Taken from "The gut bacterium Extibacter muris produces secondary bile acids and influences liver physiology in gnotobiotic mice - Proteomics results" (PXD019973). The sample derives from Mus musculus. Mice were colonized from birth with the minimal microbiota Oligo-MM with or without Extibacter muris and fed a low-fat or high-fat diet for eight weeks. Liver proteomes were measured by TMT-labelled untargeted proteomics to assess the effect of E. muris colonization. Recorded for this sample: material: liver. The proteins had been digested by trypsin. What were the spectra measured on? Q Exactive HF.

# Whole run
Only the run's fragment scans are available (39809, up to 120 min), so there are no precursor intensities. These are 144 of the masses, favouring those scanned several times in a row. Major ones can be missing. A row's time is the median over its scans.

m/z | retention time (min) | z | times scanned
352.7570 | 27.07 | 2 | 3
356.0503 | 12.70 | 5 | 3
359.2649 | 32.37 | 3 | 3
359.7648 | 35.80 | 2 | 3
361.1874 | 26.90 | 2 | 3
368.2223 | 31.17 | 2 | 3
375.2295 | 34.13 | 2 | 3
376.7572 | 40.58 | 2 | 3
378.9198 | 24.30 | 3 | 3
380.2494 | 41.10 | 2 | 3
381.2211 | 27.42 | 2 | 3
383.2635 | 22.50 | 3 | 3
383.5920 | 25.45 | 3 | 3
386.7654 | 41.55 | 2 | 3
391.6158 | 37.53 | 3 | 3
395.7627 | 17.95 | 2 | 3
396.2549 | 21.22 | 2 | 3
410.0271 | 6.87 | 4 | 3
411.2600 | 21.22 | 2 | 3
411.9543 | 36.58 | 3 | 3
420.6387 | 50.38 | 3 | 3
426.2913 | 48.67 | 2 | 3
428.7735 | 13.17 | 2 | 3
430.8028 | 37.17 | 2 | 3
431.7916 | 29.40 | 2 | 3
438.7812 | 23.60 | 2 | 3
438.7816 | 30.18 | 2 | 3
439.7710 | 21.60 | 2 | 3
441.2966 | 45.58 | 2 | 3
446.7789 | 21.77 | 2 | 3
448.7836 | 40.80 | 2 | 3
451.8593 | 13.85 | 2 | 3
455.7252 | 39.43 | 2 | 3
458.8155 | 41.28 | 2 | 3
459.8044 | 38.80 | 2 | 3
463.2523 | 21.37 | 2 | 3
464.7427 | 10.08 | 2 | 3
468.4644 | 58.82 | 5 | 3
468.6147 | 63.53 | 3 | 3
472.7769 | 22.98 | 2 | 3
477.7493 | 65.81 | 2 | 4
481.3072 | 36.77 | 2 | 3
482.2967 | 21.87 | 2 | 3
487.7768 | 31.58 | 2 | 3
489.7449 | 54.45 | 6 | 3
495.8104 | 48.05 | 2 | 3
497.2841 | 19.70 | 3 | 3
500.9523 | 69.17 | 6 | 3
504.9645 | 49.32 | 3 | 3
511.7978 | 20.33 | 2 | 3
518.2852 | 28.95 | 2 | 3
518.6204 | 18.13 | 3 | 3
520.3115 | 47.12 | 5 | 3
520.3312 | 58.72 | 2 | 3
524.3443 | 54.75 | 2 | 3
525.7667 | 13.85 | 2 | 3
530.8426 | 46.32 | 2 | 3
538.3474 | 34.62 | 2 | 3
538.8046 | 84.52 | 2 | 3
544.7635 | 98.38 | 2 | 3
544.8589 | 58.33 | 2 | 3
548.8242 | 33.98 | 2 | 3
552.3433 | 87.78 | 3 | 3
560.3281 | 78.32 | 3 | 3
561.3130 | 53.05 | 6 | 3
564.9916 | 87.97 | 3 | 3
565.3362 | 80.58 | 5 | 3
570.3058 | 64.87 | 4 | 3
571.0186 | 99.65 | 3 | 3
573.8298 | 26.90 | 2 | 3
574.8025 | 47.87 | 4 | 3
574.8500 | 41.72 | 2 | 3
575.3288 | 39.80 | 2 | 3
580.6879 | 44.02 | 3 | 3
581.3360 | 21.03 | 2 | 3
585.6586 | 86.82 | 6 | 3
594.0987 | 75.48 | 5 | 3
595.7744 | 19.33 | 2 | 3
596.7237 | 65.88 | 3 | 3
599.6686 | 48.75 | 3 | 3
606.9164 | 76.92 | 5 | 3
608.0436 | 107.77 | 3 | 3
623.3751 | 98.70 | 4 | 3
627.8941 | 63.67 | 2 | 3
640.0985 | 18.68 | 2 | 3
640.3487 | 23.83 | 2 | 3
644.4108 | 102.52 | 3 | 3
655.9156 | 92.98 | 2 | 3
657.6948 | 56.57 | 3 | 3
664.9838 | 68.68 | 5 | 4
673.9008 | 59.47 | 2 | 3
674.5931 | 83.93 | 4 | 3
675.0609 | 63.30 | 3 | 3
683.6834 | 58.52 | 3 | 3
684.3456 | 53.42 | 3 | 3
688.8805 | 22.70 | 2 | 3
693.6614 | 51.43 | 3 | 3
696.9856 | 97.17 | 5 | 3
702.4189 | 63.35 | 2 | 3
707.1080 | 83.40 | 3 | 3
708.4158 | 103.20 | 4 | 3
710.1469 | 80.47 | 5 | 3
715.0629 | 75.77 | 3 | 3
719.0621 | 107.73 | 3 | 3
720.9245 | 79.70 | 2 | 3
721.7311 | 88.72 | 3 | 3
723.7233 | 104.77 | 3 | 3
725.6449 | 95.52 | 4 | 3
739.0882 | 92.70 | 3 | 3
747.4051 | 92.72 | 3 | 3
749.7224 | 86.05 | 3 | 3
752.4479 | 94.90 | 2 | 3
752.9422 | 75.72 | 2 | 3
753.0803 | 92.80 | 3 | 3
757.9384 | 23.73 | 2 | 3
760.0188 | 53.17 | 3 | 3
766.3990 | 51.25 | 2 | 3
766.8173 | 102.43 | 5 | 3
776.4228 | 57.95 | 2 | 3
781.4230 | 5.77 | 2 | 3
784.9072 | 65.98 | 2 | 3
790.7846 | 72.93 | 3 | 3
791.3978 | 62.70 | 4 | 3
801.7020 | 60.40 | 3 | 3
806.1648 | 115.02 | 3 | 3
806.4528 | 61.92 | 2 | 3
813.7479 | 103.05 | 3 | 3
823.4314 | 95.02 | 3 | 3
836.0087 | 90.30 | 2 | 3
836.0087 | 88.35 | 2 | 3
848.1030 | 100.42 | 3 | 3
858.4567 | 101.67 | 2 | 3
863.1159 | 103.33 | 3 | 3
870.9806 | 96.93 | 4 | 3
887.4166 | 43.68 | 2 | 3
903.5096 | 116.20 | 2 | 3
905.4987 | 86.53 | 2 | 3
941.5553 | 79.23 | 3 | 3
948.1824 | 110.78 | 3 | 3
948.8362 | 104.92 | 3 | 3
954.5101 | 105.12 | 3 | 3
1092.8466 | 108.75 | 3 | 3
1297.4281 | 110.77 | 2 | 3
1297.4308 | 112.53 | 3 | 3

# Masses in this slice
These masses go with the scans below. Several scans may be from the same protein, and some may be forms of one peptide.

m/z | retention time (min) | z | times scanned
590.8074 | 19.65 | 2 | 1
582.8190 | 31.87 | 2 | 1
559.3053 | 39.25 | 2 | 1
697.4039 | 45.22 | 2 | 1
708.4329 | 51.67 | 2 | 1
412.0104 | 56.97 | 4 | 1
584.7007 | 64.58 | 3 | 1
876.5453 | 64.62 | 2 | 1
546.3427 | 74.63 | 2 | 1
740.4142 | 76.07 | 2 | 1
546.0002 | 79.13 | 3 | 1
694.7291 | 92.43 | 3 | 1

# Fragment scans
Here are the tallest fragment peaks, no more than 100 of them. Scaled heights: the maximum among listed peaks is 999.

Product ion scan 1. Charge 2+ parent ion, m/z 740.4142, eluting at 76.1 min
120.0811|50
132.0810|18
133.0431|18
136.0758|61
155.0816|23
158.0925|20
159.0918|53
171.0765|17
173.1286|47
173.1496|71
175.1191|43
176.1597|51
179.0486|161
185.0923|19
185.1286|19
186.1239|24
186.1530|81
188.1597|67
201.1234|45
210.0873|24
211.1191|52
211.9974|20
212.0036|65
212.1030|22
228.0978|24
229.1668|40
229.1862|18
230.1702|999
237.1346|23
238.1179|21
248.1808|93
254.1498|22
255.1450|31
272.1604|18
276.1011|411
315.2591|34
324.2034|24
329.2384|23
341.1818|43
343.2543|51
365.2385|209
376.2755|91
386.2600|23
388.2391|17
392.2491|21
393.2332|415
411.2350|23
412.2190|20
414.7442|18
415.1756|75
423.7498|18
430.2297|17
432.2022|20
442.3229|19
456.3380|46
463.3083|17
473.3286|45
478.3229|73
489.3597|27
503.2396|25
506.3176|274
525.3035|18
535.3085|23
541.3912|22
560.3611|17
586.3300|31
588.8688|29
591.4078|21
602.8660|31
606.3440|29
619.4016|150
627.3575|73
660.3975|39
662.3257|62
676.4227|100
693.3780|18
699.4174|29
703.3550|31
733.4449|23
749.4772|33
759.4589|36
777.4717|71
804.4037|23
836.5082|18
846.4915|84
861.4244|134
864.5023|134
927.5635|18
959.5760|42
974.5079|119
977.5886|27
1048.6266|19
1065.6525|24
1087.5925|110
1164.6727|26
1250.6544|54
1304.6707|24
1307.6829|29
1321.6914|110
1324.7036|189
Possible sequences:
1) [+229.1629]-YLLGTSLARPC[+57.0215], secure
From: Argininosuccinate synthase (Ass1, P16460)
Explained peaks:
ion	m/z
y1	179.0486
y2	276.1011
y3	432.2022
y4	503.2396
y6	703.3550
y7	804.4037
y8	861.4244
y9	974.5079
y10	1087.5925
b1	393.2332
b2	506.3176
b3	619.4016
b4	676.4227
b5	777.4717
b6	864.5023
b7	977.5886
b8	1048.6266
b9 2+	602.8660
y3-NH3	415.1756
b5-H2O	759.4589
b6-H2O	846.4915
b7-H2O	959.5760
a1	365.2385
a2	478.3229
a3	591.4078
a5	749.4772
a6	836.5082
internal SL-CO	173.1286
internal LA	185.1286
internal SL	201.1234
internal LGT-H2O	254.1498
internal LGT	272.1604
immonium C(cam)	133.0431
immonium Y	136.0758
tag ion	230.1702

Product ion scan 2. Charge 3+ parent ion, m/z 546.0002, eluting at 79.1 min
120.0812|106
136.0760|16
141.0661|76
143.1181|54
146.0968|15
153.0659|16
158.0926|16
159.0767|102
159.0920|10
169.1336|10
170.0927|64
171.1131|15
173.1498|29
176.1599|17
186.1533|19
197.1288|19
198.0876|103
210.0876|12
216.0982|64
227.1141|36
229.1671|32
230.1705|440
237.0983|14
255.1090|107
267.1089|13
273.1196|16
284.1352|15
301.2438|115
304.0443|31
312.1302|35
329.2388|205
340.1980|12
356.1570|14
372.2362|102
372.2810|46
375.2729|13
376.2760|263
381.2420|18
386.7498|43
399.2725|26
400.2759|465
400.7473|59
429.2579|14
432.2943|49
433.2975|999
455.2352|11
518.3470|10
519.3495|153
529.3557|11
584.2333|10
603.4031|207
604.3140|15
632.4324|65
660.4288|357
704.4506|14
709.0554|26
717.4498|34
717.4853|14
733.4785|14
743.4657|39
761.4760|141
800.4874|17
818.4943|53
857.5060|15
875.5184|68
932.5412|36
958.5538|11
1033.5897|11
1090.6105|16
Possible sequences:
1) [+229.1629]-VAFITGGGTGLGK[+229.1629], secure
From: 2,4-dienoyl-CoA reductase [(3E)-enoyl-CoA-producing], mitochondrial (Decr1, Q9CQ62)
Explained peaks:
ion	m/z
y1	376.2760
y2	433.2975
y4	603.4031
y5	704.4506
y6 2+	381.2420
b1	329.2388
b2	400.2759
b4	660.4288
b5	761.4760
b6	818.4943
b7	875.5184
b8	932.5412
b9	1033.5897
b10	1090.6105
y3-NH3	529.3557
y6-H2O 2+	372.2362
y7-H2O 2+	400.7473
y8-H2O 2+	429.2579
y9-H2O	958.5538
b5-H2O	743.4657
b6-H2O	800.4874
b7-H2O	857.5060
a1	301.2438
a2	372.2810
a3	519.3495
a4	632.4324
a5	733.4785
internal TG-H2O	141.0661
internal GL-CO	143.1181
internal TG	159.0767
internal GL	171.1131
internal TGG-H2O	198.0876
internal TGG	216.0982
internal TGGG	273.1196
immonium F	120.0812
tag ion	230.1705

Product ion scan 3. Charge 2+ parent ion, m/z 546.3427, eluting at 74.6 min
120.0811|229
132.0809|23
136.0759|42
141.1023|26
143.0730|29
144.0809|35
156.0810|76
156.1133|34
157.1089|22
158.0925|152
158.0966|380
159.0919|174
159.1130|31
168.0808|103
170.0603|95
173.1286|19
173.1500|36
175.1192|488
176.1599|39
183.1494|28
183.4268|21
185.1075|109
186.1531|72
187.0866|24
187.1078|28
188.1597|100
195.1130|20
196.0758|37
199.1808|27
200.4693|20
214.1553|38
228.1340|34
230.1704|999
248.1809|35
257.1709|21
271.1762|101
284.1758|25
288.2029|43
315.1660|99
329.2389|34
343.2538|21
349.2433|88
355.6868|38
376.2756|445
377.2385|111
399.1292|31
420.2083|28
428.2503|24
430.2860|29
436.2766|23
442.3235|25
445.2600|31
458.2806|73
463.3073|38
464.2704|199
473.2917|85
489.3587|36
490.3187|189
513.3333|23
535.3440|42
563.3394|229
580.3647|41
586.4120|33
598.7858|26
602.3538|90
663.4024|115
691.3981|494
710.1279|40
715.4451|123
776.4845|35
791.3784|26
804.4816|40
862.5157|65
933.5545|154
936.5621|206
Possible sequences:
1) [+229.1629]-FSVQILR, probable
From: Cytochrome P450 2F2 (Cyp2f2, P33267)
Explained peaks:
ion	m/z
y1	175.1192
y2	288.2029
y6	715.4451
b1	377.2385
b2	464.2704
b3	563.3394
b4	691.3981
b5	804.4816
y1-H2O	157.1089
y1-NH3	158.0925
y2-NH3	271.1762
a1	349.2433
a2	436.2766
a3	535.3440
a4	663.4024
a5	776.4845
internal SVQ	315.1660
internal SVQI	428.2503
immonium F	120.0811
tag ion	230.1704

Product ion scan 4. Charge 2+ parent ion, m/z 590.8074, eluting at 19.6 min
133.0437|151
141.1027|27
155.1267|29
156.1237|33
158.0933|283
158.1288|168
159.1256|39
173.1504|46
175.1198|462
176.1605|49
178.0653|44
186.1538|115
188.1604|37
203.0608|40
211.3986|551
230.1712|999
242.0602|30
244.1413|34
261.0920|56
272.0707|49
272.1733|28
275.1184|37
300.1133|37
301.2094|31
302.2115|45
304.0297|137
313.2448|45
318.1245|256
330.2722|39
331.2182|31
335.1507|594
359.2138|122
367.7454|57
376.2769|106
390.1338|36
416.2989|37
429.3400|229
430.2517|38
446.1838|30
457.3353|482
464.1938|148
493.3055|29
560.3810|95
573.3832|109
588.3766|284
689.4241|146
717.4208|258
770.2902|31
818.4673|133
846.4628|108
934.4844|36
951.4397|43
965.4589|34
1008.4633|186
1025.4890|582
Possible sequences:
1) K[+229.1629]VMEEC[+57.0215]R, outside chance
2) [+229.1629]-KVMEEC[+57.0215]R, outside chance
From: Vesicle-associated membrane protein-associated protein B (Vapb, Q9QY76), if the peptide is right
Explained peaks for the leading candidate:
ion	m/z
y1	175.1198
y2	335.1507
y3	464.1938
b2	457.3353
b3	588.3766
b4	717.4208
b4 2+	359.2138
b5	846.4628
y1-NH3	158.0933
y2-NH3	318.1245
y3-H2O	446.1838
a1	330.2722
a2	429.3400
a3	560.3810
a4	689.4241
a5	818.4673
internal ME	261.0920
internal MEE	390.1338
immonium C(cam)	133.0437
tag ion	230.1712

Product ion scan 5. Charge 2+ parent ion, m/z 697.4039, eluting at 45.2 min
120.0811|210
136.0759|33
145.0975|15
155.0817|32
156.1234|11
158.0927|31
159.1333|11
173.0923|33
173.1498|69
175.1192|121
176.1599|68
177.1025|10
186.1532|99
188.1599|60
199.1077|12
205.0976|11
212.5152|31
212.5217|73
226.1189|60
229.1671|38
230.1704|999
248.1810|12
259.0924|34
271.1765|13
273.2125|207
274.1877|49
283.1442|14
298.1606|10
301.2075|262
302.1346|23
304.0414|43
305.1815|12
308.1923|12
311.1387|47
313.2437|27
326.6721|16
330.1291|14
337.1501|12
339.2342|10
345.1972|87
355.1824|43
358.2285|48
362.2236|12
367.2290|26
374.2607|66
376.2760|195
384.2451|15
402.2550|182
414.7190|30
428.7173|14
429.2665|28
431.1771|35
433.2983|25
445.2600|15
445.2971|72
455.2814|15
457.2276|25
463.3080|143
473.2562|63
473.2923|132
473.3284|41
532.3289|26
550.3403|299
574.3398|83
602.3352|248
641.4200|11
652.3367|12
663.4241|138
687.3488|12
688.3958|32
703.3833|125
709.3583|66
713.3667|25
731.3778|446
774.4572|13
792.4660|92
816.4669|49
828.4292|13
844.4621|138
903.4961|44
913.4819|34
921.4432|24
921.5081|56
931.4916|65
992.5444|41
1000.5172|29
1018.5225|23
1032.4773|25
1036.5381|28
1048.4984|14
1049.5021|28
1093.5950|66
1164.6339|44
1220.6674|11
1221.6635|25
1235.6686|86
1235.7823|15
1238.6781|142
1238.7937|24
Possible sequences:
1) [+229.1629]-ATAEEISSK[+229.1629], secure
From: 2,4-dienoyl-CoA reductase [(3E)-enoyl-CoA-producing], mitochondrial (Decr1, Q9CQ62)
Explained peaks:
ion	m/z
y1	376.2760
y2	463.3080
y3	550.3403
y4	663.4241
y5	792.4660
y6	921.5081
y7	992.5444
y8	1093.5950
b1	301.2075
b2	402.2550
b3	473.2923
b4	602.3352
b5	731.3778
b6	844.4621
b7	931.4916
b8	1018.5225
y3-H2O	532.3289
y5-H2O	774.4572
y6-H2O	903.4961
b2-H2O	384.2451
b3-H2O	455.2814
b5-H2O	713.3667
b7-H2O	913.4819
b8-H2O	1000.5172
a1	273.2125
a2	374.2607
a3	445.2971
a4	574.3398
a5	703.3833
a6	816.4669
p-H2O 2+	688.3958
internal TA-CO	145.0975
internal TA-H2O	155.0817
internal TA	173.0923
internal EE	259.0924
internal TAE	302.1346
internal AEE	330.1291
internal TAEE	431.1771
tag ion	230.1704

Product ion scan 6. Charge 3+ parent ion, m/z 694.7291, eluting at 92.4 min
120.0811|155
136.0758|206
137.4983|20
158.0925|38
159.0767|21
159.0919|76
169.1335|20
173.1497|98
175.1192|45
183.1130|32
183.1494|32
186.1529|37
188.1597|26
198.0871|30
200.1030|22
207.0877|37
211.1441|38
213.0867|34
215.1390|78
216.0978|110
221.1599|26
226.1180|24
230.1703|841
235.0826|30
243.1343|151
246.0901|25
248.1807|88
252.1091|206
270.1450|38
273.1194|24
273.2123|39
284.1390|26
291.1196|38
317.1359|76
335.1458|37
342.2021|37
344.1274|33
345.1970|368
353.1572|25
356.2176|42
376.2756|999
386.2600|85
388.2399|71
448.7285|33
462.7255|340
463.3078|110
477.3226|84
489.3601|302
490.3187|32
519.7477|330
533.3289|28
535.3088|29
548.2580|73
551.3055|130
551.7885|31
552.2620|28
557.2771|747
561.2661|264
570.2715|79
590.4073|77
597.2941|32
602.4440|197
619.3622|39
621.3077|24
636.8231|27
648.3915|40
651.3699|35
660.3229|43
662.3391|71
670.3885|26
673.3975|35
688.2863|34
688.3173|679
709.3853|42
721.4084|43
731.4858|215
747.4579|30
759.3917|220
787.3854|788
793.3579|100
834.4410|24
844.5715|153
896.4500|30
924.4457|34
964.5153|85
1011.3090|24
Possible sequences:
1) [+229.1629]-DPDMVHNTVLELIK[+229.1629], secure
From: 2,4-dienoyl-CoA reductase [(3E)-enoyl-CoA-producing], mitochondrial (Decr1, Q9CQ62)
Explained peaks:
ion	m/z
y1	376.2756
y2	489.3601
y3	602.4440
y4	731.4858
y5	844.5715
y9 2+	648.3915
b1	345.1970
b3	557.2771
b4	688.3173
b5	787.3854
b6	924.4457
b6 2+	462.7255
b7 2+	519.7477
b8 2+	570.2715
b8-H2O 2+	561.2661
a4	660.3229
a5	759.3917
a6	896.4500
internal NT-H2O	198.0871
internal PD	213.0867
internal LE-CO	215.1390
internal NT	216.0978
internal LE	243.1343
internal HN	252.1091
internal HNT-H2O	335.1458
internal VLE	342.2021
internal PDM	344.1274
internal HNT	353.1572
internal LEL	356.2176
tag ion	230.1703

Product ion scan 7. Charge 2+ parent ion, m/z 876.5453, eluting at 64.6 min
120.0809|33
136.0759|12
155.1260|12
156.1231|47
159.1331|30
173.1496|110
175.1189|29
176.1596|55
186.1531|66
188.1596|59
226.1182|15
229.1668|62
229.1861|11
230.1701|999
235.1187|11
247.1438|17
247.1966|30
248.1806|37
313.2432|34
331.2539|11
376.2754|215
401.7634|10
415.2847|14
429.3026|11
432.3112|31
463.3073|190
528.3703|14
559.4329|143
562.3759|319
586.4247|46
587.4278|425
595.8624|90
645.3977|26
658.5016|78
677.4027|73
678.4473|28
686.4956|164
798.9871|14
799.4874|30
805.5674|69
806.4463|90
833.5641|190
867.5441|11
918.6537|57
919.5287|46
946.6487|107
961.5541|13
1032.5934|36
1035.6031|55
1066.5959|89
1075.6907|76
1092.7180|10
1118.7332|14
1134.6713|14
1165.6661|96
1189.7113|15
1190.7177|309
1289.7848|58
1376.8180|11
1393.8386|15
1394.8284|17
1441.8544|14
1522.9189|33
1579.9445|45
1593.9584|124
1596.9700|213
Possible sequences:
1) [+229.1629]-K[+229.1629]VFIEDVSK[+229.1629], secure
From: Argininosuccinate synthase (Ass1, P16460)
Explained peaks:
ion	m/z
y1	376.2754
y2	463.3073
y3	562.3759
y4	677.4027
y5	806.4463
y6	919.5287
y7	1066.5959
y8	1165.6661
b1	587.4278
b2	686.4956
b3	833.5641
b4	946.6487
b5	1075.6907
b6	1190.7177
b6 2+	595.8624
b7	1289.7848
b7 2+	645.3977
b8	1376.8180
a1	559.4329
a2	658.5016
a3	805.5674
a4	918.6537
p-H2O 2+	867.5441
internal VF	247.1438
immonium F	120.0809
tag ion	230.1701

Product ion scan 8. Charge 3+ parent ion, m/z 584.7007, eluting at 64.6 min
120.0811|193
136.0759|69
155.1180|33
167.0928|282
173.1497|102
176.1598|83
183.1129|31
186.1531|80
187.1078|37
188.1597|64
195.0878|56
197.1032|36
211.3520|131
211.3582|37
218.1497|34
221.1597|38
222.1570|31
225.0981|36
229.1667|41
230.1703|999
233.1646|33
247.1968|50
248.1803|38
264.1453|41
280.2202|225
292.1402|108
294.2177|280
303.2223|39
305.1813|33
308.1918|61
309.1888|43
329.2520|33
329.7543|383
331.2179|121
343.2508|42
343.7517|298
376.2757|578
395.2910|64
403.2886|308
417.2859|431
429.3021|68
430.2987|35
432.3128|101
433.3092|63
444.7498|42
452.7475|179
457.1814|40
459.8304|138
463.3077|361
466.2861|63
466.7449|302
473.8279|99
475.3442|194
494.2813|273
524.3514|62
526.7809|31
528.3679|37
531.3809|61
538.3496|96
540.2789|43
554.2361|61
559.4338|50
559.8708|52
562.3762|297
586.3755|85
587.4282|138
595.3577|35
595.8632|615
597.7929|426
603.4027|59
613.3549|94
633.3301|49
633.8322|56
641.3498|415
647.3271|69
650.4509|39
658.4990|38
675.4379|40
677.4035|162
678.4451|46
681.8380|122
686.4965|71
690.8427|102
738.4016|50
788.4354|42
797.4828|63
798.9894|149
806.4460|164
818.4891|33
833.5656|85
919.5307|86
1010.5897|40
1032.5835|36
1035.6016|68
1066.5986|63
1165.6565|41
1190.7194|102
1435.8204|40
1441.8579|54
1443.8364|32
The same neutral mass as scan 7, in a different charge state and at about the same time. The peaks in common include that scan's y1, y2, y3, y4, y5, y6, y7 and y8.
Possible sequences:
1) [+229.1629]-K[+229.1629]VFIEDVSK[+229.1629], secure
From: Argininosuccinate synthase (Ass1, P16460)
Explained peaks:
ion	m/z
y1	376.2757
y2	463.3077
y3	562.3762
y4	677.4035
y5	806.4460
y6	919.5307
y7	1066.5986
y8	1165.6565
b1	587.4282
b1 2+	294.2177
b2	686.4965
b2 2+	343.7517
b3	833.5656
b3 2+	417.2859
b4 2+	473.8279
b5 2+	538.3496
b6	1190.7194
b6 2+	595.8632
y5-H2O	788.4354
a1	559.4338
a2	658.4990
immonium F	120.0811
tag ion	230.1703

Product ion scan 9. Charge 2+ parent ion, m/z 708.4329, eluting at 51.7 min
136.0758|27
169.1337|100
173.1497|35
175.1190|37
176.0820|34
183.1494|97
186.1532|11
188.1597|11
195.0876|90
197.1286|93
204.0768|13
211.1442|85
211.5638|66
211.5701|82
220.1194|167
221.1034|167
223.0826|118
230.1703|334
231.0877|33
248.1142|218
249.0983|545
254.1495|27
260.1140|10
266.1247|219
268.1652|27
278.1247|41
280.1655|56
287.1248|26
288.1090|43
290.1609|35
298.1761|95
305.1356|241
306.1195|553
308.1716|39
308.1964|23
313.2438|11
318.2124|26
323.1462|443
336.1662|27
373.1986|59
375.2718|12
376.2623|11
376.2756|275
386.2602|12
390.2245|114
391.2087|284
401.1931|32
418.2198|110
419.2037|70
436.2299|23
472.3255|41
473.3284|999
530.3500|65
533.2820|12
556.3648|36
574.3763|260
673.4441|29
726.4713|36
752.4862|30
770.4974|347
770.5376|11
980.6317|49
Possible sequences:
1) QHGIPIPVTPK[+229.1629], secure
From: Argininosuccinate synthase (Ass1, P16460)
Explained peaks:
ion	m/z
y1	376.2756
y2	473.3284
y3	574.3763
y4	673.4441
y5	770.4974
y7	980.6317
b2	266.1247
b3	323.1462
b4	436.2299
b5	533.2820
y3-H2O	556.3648
y5-H2O	752.4862
b2-H2O	248.1142
b2-NH3	249.0983
b3-H2O	305.1356
b3-NH3	306.1195
b4-H2O	418.2198
b4-NH3	419.2037
internal PV-CO	169.1337
internal IP-CO	183.1494
internal HG	195.0876
internal PV	197.1286
internal IP	211.1442
internal GIP	268.1652
internal PVT-H2O	280.1655
internal PVT	298.1761
internal HGI	308.1716
internal PIP	308.1964
tag ion	230.1703

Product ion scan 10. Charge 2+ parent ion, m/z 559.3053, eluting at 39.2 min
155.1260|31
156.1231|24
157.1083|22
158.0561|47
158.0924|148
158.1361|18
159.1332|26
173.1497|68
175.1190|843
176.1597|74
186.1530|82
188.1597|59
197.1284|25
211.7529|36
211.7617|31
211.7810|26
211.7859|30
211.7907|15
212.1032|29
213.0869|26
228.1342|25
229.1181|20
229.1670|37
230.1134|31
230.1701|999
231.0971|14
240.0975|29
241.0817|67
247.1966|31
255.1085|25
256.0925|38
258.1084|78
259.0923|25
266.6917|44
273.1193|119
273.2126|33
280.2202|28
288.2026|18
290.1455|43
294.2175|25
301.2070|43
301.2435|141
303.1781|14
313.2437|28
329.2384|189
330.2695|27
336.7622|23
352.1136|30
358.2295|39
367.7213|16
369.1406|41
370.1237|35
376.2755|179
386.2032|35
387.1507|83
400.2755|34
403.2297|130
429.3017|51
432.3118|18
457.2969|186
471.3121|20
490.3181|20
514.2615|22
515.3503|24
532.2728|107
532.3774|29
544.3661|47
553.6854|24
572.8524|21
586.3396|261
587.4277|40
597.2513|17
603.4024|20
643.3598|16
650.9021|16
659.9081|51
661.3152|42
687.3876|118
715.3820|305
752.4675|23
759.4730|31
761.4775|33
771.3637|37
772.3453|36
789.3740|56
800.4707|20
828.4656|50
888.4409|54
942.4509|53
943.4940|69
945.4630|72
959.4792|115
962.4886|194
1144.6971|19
Possible sequences:
1) [+229.1629]-VQEEIDR, secure
From: Cytochrome P450 2F2 (Cyp2f2, P33267) (or a close relative)
Explained peaks:
ion	m/z
y1	175.1190
y2	290.1455
y3	403.2297
y4	532.2728
y5	661.3152
y6	789.3740
b1	329.2384
b2	457.2969
b3	586.3396
b4	715.3820
b5	828.4656
b6	943.4940
y1-H2O	157.1083
y1-NH3	158.0924
y2-NH3	273.1193
y3-NH3	386.2032
y4-H2O	514.2615
y6-H2O	771.3637
y6-NH3	772.3453
a1	301.2435
a2	429.3017
a4	687.3876
a5	800.4707
internal ID	229.1181
internal QE-CO	230.1134
internal EE-CO	231.0971
internal QE-H2O	240.0975
internal EE-H2O	241.0817
internal QE	258.1084
internal EE	259.0923
internal QEE-H2O	369.1406
internal QEE	387.1507
tag ion	230.1701

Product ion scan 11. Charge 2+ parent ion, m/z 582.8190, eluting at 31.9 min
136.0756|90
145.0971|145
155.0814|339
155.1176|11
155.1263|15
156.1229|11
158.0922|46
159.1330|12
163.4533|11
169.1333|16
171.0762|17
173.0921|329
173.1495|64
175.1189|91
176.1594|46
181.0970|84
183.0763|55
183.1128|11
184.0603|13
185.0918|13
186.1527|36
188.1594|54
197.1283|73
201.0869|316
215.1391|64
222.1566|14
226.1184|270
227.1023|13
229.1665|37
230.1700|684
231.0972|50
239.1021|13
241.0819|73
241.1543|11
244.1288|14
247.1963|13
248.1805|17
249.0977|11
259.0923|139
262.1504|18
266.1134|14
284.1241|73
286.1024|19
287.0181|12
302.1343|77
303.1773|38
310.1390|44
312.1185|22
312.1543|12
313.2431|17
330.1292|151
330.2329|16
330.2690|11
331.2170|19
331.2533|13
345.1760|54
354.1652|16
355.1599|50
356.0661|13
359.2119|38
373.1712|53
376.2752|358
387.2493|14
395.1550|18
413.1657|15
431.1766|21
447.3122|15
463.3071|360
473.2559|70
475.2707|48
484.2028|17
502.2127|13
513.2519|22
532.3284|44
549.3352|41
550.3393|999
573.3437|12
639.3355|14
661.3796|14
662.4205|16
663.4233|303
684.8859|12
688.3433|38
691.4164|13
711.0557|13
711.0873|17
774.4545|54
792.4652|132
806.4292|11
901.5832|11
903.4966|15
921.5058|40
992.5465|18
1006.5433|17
Relative to scan 5, this peptide measures about 229.17 Da lighter. The peaks in common include that scan's y1, y2, y3, y4, y5, y6 and y7. Moved by the same mass: scan 5's b3 to 244.1288, b4 to 373.1712, b5 to 502.2127.
Possible sequences:
1) ATAEEISSK[+229.1629], secure
From: 2,4-dienoyl-CoA reductase [(3E)-enoyl-CoA-producing], mitochondrial (Decr1, Q9CQ62)
Explained peaks:
ion	m/z
y1	376.2752
y2	463.3071
y3	550.3393
y4	663.4233
y5	792.4652
y6	921.5058
y7	992.5465
b2	173.0921
b3	244.1288
b4	373.1712
b5	502.2127
y3-H2O	532.3284
y5-H2O	774.4545
y6-H2O	903.4966
b2-H2O	155.0814
b3-H2O	226.1184
b4-H2O	355.1599
b5-H2O	484.2028
a2	145.0971
a4	345.1760
internal AE-H2O	183.0763
internal AE	201.0869
internal EE-CO	231.0972
internal EE-H2O	241.0819
internal EE	259.0923
internal TAE-H2O	284.1241
internal TAE	302.1343
internal AEE-H2O	312.1185
internal AEE	330.1292
internal TAEE	431.1766
tag ion	230.1700

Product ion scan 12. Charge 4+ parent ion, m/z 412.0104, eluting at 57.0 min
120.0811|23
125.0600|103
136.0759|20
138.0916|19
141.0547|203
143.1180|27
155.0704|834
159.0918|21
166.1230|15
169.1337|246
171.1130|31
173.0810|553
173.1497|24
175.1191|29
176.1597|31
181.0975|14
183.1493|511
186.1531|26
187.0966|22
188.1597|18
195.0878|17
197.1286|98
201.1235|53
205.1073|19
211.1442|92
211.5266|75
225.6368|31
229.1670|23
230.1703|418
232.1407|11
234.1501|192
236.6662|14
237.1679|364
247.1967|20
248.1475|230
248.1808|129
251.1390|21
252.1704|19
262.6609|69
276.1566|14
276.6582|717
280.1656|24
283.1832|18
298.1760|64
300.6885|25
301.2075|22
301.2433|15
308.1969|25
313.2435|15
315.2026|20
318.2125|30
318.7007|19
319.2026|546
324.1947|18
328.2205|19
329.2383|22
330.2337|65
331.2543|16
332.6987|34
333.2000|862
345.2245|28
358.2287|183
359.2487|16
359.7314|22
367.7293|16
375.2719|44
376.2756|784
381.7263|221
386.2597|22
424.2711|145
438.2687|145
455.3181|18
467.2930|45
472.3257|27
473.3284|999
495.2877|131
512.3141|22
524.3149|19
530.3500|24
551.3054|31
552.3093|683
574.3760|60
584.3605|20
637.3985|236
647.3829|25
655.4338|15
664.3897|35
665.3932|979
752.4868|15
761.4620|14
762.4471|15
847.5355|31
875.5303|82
Compared with scan 9, this peptide measures about 229.16 Da heavier. Shared peaks include scan 9's y1, y2 and y3. Moved by the same mass: scan 9's b2 to 495.2877, b3 to 552.3093, b4 to 665.3932, b5 to 762.4471.
Possible sequences:
1) [+229.1629]-QHGIPIPVTPK[+229.1629], secure
From: Argininosuccinate synthase (Ass1, P16460)
Explained peaks:
ion	m/z
y1	376.2756
y2	473.3284
y2 2+	237.1679
y3	574.3760
b1	358.2287
b2	495.2877
b2 2+	248.1475
b3	552.3093
b3 2+	276.6582
b4	665.3932
b4 2+	333.2000
b5	762.4471
b5 2+	381.7263
b6	875.5303
b6 2+	438.2687
y1-NH3	359.2487
y2-H2O	455.3181
y4-H2O	655.4338
y4-H2O 2+	328.2205
y5-H2O	752.4868
b4-H2O	647.3829
b4-H2O 2+	324.1947
a1	330.2337
a2	467.2930
a3	524.3149
a4	637.3985
a6	847.5355
internal GI-CO	143.1180
internal PV-CO	169.1337
internal GI	171.1130
internal IP-CO	183.1493
internal HG	195.0878
internal PV	197.1286
internal VT	201.1235
internal IP	211.1442
internal PVT-H2O	280.1656
internal PVT	298.1760
internal PIP	308.1969
tag ion	230.1703

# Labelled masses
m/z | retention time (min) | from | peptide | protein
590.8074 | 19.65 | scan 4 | K[+229.1629]VMEEC[+57.0215]R (only a guess) | Vapb, if the peptide is right
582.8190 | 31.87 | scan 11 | ATAEEISSK[+229.1629] | Decr1
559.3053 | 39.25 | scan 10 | [+229.1629]-VQEEIDR | Cyp2f2 (or a close relative)
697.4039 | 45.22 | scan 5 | [+229.1629]-ATAEEISSK[+229.1629] | Decr1
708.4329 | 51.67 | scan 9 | QHGIPIPVTPK[+229.1629] | Ass1
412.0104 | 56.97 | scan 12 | [+229.1629]-QHGIPIPVTPK[+229.1629] | Ass1
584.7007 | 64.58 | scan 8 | [+229.1629]-K[+229.1629]VFIEDVSK[+229.1629] | Ass1
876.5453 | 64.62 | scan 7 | [+229.1629]-K[+229.1629]VFIEDVSK[+229.1629] | Ass1
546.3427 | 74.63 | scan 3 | [+229.1629]-FSVQILR | Cyp2f2
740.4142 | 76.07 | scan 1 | [+229.1629]-YLLGTSLARPC[+57.0215] | Ass1
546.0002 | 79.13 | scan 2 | [+229.1629]-VAFITGGGTGLGK[+229.1629] | Decr1
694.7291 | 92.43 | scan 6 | [+229.1629]-DPDMVHNTVLELIK[+229.1629] | Decr1

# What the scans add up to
- Scans 1, 7, 8, 9 and 12: 3 peptides of Argininosuccinate synthase (Ass1, P16460). These scans cover residues 58-66, 87-97 and 166-176 of its 412 residues.
- Scans 2, 5, 6 and 11: 3 peptides of 2,4-dienoyl-CoA reductase [(3E)-enoyl-CoA-producing], mitochondrial (Decr1, Q9CQ62). These scans cover residues 61-73, 98-106 and 120-133 of its 335 residues.
- Scans 3 and 10: 2 peptides of Cytochrome P450 2F2 (Cyp2f2, P33267). These scans cover residues 127-133 and 324-330 of its 491 residues. 1 of the peptides could also come from a close relative.